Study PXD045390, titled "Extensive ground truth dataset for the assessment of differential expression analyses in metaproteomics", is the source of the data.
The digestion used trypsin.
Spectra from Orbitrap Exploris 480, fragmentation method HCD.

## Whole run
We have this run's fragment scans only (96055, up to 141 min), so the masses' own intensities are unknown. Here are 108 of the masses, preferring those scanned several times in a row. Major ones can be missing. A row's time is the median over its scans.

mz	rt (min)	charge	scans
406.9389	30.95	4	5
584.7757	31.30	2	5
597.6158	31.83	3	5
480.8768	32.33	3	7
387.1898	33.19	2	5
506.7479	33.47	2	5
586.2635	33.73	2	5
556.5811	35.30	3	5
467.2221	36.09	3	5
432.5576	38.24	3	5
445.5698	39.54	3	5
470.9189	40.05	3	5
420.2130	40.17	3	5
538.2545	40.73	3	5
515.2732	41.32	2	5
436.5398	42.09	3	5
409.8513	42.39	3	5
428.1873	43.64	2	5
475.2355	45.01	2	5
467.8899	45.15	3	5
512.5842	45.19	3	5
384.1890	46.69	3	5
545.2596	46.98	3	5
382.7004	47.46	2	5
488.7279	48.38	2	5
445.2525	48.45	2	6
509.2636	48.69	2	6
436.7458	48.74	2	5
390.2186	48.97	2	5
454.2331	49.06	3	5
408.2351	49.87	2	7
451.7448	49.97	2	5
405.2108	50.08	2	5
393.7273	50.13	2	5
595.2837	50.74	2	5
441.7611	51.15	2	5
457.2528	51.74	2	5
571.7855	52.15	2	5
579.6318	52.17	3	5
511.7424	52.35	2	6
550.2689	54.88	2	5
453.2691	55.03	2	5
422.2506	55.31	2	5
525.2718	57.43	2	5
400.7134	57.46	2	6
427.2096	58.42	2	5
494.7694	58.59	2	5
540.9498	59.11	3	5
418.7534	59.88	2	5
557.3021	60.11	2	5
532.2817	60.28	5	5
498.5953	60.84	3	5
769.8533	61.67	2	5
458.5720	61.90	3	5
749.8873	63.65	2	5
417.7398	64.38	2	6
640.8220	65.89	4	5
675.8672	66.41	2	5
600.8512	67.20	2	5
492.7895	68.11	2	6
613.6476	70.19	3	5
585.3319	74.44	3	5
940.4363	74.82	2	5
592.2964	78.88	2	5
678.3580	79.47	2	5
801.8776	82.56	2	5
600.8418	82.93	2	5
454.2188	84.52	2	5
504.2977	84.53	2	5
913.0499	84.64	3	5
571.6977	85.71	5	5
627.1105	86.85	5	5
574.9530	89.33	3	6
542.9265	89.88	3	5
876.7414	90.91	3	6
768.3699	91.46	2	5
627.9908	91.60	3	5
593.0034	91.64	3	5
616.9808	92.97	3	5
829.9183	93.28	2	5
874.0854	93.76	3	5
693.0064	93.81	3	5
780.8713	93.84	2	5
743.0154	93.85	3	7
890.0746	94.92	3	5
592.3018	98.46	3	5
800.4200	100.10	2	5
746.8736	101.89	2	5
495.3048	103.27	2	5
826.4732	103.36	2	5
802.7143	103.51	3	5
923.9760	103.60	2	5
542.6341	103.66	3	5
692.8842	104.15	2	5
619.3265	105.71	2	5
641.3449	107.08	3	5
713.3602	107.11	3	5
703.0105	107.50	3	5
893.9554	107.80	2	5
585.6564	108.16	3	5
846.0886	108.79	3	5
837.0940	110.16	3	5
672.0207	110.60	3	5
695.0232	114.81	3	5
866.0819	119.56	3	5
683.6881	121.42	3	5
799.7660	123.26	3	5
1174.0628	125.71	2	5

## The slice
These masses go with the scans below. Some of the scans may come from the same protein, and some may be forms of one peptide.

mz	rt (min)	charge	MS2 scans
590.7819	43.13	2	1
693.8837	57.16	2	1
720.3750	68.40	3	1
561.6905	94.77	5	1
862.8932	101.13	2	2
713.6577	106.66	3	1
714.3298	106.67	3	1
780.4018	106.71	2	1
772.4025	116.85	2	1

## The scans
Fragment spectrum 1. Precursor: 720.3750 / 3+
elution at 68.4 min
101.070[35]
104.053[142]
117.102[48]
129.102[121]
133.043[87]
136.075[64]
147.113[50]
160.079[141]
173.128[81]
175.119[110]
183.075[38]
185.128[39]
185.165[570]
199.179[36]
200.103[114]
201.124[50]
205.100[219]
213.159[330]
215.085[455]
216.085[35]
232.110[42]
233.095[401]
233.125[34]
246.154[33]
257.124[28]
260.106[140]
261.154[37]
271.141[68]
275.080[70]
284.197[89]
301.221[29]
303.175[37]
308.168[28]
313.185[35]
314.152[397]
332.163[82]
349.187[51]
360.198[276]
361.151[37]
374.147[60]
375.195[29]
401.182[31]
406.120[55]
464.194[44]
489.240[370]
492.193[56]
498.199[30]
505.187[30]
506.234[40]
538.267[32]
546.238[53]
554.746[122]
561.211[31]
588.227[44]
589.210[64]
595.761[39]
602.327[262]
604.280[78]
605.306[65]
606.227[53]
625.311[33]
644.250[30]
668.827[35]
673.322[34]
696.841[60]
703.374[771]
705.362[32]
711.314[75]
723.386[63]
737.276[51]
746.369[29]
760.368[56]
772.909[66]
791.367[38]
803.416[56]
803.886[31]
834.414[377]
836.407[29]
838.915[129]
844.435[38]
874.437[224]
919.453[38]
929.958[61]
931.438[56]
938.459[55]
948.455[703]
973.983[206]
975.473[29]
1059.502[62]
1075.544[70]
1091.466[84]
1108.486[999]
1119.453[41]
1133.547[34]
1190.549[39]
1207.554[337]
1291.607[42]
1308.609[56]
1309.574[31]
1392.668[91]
Proposed sequence: VIAQAANVTTDGVKADVMNNK, probability 99%
Source protein: Oxidoreductase (RL0122, Q1MN42, Rhizobium johnstonii)
Assignments: Imm-Q (101.070); Imm-M (104.053); y1-18 (129.102); y1 (147.113); a2 (185.165); b2 (213.159); internal AAN (257.124); y2 (261.154); b3 (284.197); internal IAQ (313.185); y3 (375.195); y4 (506.234); y5 (605.306); y13(2+) (696.841); y14(2+) (746.369); y7 (791.367); y16(2+) (838.915); y17(2+) (874.437); y8 (919.453); y18-17(2+) (929.958); y18(2+) (938.459); y19(2+) (973.983); y10 (1075.544); y12 (1291.607); y13 (1392.668)
Looks chimeric with: MTVC(+57.02)NMTIEGGAR, charge 2, m/z 720.33; its peaks: y1 (175.119); b2 (233.095); y2 (246.154); y3 (303.175); b3 (332.163); y4 (360.198); y5 (489.240); b4 (492.193); y7 (703.374); b6 (737.276); y8 (834.414); y9 (948.455); y10 (1108.486); y11 (1207.554)

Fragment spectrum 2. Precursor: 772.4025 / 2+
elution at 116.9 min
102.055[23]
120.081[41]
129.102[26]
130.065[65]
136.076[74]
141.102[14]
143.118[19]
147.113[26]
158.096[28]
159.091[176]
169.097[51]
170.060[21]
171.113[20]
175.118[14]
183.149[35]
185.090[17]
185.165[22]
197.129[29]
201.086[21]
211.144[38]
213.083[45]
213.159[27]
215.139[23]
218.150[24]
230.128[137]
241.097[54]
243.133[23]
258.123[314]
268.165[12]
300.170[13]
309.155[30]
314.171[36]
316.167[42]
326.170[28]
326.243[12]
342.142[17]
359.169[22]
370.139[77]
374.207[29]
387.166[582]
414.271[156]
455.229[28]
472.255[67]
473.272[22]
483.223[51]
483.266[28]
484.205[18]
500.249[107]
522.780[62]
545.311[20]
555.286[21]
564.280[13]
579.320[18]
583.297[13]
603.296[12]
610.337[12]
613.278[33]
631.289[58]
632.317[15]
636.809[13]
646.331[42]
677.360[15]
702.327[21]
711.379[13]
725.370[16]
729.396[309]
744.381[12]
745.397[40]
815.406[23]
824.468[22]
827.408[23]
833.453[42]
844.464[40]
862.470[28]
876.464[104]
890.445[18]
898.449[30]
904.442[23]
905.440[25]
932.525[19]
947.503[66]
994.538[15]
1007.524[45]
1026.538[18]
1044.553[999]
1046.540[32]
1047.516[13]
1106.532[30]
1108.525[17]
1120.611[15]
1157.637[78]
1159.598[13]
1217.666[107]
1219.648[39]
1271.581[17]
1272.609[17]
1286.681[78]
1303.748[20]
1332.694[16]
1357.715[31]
Proposed sequence: WAELPAFPSMPVAK, probability 99%
Source protein: Oxidoreductase (RL0122, Q1MN42, Rhizobium johnstonii)
Assignments: Imm-E (102.055); Imm-F (120.081); y1-18 (129.102); internal PA-28 (141.102); internal VA-28 (143.118); y1 (147.113); Imm-W (159.091); internal PA (169.097); internal VA (171.113); internal LP-28 (183.149); internal PS (185.090); internal PV (197.129); internal AE (201.086); internal LP (211.144); internal EL-28 (215.139); y2 (218.150); a2 (230.128); internal EL (243.133); b2 (258.123); internal PVA (268.165); internal AEL (314.171); internal PAF (316.167); a3 (359.169); b3 (387.166); y4 (414.271); a4 (472.255); b4 (500.249); y10(2+) (522.780); y5 (545.311); y11(2+) (579.320); internal PAFPSM (631.289); y7-18 (711.379); y7 (729.396); b7 (815.406); y8 (876.464); y9 (947.503); y10-18 (1026.538); y10 (1044.553); y11 (1157.637); y12 (1286.681); y13 (1357.715)
Looks chimeric with: SVVYKEEEGSYLVGVLAGMASK, charge 3, m/z 772.73; its peaks: y6 (564.280); y7 (677.360); y9 (833.453); y10 (932.525); b11 (1271.581)

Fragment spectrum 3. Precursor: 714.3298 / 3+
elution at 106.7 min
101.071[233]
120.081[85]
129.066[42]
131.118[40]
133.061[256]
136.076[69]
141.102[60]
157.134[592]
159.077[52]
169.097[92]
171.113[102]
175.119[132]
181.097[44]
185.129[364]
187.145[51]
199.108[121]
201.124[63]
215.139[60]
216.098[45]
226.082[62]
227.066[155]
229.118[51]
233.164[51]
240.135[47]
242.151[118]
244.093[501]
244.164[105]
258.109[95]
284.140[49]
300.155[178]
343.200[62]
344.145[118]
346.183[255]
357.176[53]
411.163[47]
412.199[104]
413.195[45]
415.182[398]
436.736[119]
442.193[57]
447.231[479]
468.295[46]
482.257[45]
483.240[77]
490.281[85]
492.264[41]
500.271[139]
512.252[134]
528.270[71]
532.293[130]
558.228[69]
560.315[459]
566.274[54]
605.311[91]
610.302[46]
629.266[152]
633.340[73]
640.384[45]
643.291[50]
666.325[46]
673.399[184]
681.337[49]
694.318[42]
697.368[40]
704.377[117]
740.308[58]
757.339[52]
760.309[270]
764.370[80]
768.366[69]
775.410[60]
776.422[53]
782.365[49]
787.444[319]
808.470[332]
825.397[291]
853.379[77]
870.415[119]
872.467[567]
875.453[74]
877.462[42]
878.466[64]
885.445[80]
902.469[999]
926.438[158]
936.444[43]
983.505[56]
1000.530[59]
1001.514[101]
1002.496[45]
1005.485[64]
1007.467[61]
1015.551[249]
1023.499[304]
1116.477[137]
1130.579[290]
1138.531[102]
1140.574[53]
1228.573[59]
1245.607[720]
Proposed sequence: DASHFAMLQDPTGYDAMIR picked at isotope +2, probability 99%
Source protein: Oxidoreductase (RL0122, Q1MN42, Rhizobium johnstonii)
Assignments: Imm-Q (101.071); Imm-F (120.081); Imm-Y (136.076); a2 (159.077); y1 (175.119); b4 (411.163); y7(2+) (413.195); y4 (490.281); y9(2+) (512.252); b5 (558.228); y5 (605.311); b6 (629.266); y12-18(2+) (681.337); b7 (760.309); y6 (768.366); y14-18(2+) (782.365); y7 (825.397); y8 (926.438); y9-18 (1005.485); y9 (1023.499); b10 (1116.477); y10 (1138.531)

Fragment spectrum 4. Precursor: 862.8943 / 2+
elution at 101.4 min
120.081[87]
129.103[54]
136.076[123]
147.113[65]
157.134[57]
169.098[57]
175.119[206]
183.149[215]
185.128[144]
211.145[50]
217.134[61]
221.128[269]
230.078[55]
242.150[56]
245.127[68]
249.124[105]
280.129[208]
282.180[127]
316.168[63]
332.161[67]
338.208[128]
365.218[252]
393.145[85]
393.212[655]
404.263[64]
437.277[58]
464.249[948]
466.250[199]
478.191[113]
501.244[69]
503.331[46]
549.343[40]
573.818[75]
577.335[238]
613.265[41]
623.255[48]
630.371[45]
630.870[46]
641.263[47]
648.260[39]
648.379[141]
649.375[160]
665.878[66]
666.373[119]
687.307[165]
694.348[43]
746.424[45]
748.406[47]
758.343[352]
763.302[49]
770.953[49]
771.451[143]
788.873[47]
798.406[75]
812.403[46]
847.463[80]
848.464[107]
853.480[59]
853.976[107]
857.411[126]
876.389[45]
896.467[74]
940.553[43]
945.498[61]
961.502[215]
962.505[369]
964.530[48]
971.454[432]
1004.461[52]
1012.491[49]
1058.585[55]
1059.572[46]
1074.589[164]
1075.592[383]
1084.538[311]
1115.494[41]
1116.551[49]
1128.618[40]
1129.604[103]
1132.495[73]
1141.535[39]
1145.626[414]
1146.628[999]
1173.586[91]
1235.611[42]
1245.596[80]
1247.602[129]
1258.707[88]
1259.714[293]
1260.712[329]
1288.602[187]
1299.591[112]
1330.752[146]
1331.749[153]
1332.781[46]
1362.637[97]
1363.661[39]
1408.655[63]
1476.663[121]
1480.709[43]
Proposed sequence: TFNDYINVAGEYYR, probability 99%
Source protein: Oxidoreductase (RL0122, Q1MN42, Rhizobium johnstonii)
Assignments: Imm-F (120.081); Imm-Y (136.076); y1 (175.119); a2 (221.128); b2 (249.124); b4 (478.191); y3 (501.244); y4-17 (613.265); y5 (687.307); y6 (758.343); y7 (857.411); y8 (971.454); y9 (1084.538); y10 (1247.602); y11 (1362.637); y12 (1476.663)

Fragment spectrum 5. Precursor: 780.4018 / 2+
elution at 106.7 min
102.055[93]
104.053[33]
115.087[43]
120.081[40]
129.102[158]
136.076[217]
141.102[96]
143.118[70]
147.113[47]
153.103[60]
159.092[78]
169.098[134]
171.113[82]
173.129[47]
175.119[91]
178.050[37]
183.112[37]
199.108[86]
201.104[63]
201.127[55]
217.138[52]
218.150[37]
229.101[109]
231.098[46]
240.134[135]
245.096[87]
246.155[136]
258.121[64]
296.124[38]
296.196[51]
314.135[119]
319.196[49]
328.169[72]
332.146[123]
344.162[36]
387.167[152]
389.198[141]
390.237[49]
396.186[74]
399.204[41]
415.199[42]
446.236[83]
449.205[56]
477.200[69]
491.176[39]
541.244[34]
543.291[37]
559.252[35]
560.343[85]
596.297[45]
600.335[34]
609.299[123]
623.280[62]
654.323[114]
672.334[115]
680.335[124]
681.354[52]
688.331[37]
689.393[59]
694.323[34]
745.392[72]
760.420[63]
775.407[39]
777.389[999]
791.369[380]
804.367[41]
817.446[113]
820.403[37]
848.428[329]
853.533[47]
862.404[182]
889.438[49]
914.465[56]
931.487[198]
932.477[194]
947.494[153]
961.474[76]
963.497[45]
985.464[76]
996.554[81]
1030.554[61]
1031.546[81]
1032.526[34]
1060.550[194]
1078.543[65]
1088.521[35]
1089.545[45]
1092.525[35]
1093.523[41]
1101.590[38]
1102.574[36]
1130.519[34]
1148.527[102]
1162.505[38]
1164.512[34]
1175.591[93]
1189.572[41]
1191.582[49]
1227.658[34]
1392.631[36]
Relative to scan 2, the neutral mass is about 16.00 Da heavier. The peaks in common include that scan's b2, b3, y1 and y2. Moved by the same mass: scan 2's y7 to 745.392, y9 to 963.497, y10 to 1060.550.
Proposed sequence: WAELPAFPSM(+15.99)PVAK, probability 90%
Source protein: Oxidoreductase (RL0122, Q1MN42, Rhizobium johnstonii)
Assignments: Imm-E (102.055); Imm-M (104.053); Imm-F (120.081); y1-18 (129.102); y1 (147.113); Imm-W (159.092); y2-17 (201.127); y2 (218.150); b2 (258.121); b3 (387.167); y7 (745.392); y9 (963.497); y10-64 (996.554); y10 (1060.550)
Looks chimeric with: EKWDLPTDYPM(+15.99)VAPAYAEAR, charge 3, m/z 780.37; its peaks: y1 (175.119); y2 (246.155); y4 (446.236); b4 (559.252); y5 (609.299); b5 (672.334); y6 (680.335); y7 (777.389); y8 (848.428); y9 (947.494); b8 (985.464); b9 (1148.527); y11 (1191.582)

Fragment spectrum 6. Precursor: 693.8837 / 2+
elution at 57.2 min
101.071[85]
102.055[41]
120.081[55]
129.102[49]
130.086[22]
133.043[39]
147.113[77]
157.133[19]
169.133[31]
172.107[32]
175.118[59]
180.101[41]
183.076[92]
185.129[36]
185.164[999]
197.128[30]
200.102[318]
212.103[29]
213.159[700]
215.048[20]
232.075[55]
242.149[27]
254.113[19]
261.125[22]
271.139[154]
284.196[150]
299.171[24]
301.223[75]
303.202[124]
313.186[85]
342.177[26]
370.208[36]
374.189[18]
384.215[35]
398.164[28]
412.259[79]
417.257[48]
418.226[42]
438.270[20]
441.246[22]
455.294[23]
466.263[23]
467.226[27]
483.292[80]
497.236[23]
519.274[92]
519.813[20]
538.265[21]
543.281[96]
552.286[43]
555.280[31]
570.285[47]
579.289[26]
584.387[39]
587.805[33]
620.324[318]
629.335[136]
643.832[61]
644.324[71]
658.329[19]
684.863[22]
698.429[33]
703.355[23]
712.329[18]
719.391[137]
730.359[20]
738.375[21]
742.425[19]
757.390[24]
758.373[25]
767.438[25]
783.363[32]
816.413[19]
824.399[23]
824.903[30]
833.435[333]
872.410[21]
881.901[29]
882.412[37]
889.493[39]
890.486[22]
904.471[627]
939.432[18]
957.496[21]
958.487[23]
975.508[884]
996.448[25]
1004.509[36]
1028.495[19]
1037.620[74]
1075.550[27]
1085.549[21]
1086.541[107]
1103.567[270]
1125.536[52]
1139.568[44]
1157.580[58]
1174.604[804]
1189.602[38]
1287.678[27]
Relative to scan 1, this peptide measures about 772.35 Da lighter. Shared peaks include scan 1's b2, b3 and y1. Moved by the same mass, divided by the ion's charge: that scan's y10 to 303.202 (y3 here), y13 to 620.324 (y6 here), y18(2+) to 552.286 (y11(2+) here), y19(2+) to 587.805 (y12(2+) here).
Proposed sequence: VIAQAANVTTDGVK, probability 99%
Source protein: Oxidoreductase (RL0122, Q1MN42, Rhizobium johnstonii)
Assignments: Imm-Q (101.071); y1-18 (129.102); y1-17 (130.086); y1 (147.113); internal IA-28 (157.133); internal AQ-28 (172.107); internal IA (185.129); a2 (185.164); internal AQ (200.102); b2 (213.159); internal AQA (271.139); b3 (284.196); y3 (303.202); internal IAQ (313.186); internal AQAA (342.177); b4 (412.259); y4 (418.226); a5 (455.294); b5-17 (466.263); b5 (483.292); y5 (519.274); y11-18(2+) (543.281); y11(2+) (552.286); y12-17(2+) (579.289); y12(2+) (587.805); y6 (620.324); y7 (719.391); b8 (767.438); y8-17 (816.413); y8 (833.435); y9 (904.471); y10-18 (957.496); y10-17 (958.487); y10 (975.508); y11-18 (1085.549); y11-17 (1086.541); y11 (1103.567); y12-17 (1157.580); y12 (1174.604); y13 (1287.678)

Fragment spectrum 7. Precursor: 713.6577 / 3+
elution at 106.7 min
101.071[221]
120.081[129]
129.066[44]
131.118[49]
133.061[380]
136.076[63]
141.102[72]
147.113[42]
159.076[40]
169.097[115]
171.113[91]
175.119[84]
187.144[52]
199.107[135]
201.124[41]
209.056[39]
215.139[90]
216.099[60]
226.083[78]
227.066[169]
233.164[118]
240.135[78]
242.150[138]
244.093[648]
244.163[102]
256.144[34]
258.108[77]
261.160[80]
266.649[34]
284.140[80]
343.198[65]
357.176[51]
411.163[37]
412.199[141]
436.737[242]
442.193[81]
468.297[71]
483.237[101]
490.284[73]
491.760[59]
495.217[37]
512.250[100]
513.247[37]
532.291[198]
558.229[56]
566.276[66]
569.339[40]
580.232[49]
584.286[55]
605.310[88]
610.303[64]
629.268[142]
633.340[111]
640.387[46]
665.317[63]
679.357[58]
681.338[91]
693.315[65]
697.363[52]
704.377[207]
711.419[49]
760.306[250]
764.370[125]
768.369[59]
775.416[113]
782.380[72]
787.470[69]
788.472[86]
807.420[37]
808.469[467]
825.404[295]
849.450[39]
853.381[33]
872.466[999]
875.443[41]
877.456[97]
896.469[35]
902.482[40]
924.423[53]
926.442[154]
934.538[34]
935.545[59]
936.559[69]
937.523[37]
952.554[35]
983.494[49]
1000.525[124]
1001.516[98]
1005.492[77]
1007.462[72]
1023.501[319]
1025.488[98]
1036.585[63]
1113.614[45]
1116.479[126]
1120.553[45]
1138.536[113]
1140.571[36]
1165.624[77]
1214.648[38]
Proposed sequence: DASHFAMLQDPTGYDAMIR, probability 99%
Source protein: Oxidoreductase (RL0122, Q1MN42, Rhizobium johnstonii)
Assignments: Imm-Q (101.071); Imm-F (120.081); Imm-Y (136.076); a2 (159.076); y1 (175.119); internal LQD (357.176); b4 (411.163); internal QDPT (442.193); y4 (490.284); y9(2+) (512.250); b5 (558.229); y5 (605.310); b6 (629.268); y12-18(2+) (681.338); b7 (760.306); y6 (768.369); y14-18(2+) (782.380); y7 (825.404); y16-18(2+) (924.423); y8 (926.442); y9-18 (1005.492); y9 (1023.501); b10 (1116.479); y10 (1138.536)

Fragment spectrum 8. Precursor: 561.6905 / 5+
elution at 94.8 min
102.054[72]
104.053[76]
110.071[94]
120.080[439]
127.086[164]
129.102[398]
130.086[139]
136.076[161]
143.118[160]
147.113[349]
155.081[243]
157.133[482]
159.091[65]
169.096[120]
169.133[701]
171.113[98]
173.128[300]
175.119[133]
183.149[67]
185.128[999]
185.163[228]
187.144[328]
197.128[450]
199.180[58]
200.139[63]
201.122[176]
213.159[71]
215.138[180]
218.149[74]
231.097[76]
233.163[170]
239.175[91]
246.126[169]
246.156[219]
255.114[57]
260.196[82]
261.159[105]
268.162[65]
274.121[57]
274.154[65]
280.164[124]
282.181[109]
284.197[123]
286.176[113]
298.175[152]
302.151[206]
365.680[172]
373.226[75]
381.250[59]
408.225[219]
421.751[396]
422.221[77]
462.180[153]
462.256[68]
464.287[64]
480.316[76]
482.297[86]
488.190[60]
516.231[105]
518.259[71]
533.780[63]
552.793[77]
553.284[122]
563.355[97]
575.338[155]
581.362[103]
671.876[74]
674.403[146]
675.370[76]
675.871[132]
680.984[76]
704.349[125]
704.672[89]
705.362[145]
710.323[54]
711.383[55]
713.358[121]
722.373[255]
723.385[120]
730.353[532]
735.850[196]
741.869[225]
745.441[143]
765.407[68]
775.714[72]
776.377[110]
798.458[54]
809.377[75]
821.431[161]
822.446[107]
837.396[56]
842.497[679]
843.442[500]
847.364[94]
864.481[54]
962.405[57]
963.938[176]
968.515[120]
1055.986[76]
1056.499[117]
Proposed sequence: IAVPVTLAIGDHDEAVKLDHTEMMAK, probability 99%
Source protein: Oxidoreductase (RL0122, Q1MN42, Rhizobium johnstonii)
Assignments: Imm-E (102.054); Imm-M (104.053); Imm-H (110.071); y1-18 (129.102); y1-17 (130.086); y1 (147.113); a2 (157.133); b2 (185.128); y2-18 (200.139); y2-17 (201.122); y2 (218.149); internal AVP (268.162); internal PVT-18 (280.164); b3 (284.197); internal TLA (286.176); internal PVT (298.175); b4 (381.250); b5 (480.316); internal PVTLA (482.297); b6-18 (563.355); b6 (581.362); y6 (710.323); y21(3+) (775.714); y14(2+) (809.377); y8 (962.405); y17(2+) (963.938); y19(2+) (1055.986)

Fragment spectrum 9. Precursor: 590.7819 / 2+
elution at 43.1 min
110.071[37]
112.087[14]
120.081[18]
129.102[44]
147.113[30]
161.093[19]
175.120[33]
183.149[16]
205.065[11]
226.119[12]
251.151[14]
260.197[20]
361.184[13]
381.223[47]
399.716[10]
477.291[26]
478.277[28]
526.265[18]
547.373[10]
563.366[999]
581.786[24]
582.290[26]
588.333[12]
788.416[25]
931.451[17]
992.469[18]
Proposed sequence: TSGM(+15.99)AEVNDIK, probability 90%
Source protein: Oxidoreductase (RL0122, Q1MN42, Rhizobium johnstonii)
Assignments: y1-18 (129.102); y1 (147.113); a2 (161.093); y2 (260.197); y5 (588.333); y7 (788.416); y9 (992.469)

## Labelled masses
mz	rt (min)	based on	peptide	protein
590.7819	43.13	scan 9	TSGM(+15.99)AEVNDIK	Oxidoreductase (Q1MN42)
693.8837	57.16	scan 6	VIAQAANVTTDGVK	Oxidoreductase (Q1MN42)
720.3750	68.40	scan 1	VIAQAANVTTDGVKADVMNNK	Oxidoreductase (Q1MN42)
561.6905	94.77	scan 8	IAVPVTLAIGDHDEAVKLDHTEMMAK	Oxidoreductase (Q1MN42)
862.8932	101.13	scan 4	TFNDYINVAGEYYR	Oxidoreductase (Q1MN42)
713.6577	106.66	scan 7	DASHFAMLQDPTGYDAMIR	Oxidoreductase (Q1MN42)
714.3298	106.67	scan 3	DASHFAMLQDPTGYDAMIR picked at isotope +2	Oxidoreductase (Q1MN42)
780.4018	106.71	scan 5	WAELPAFPSM(+15.99)PVAK	Oxidoreductase (Q1MN42)
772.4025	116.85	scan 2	WAELPAFPSMPVAK	Oxidoreductase (Q1MN42)

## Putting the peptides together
- Scans 1, 2, 3, 4, 5, 6, 7, 8 and 9: 7 peptides of Oxidoreductase (RL0122, Q1MN42, Rhizobium johnstonii). These scans cover residues 56-80, 183-217, 251-276 and 288-306 of its 312 residues.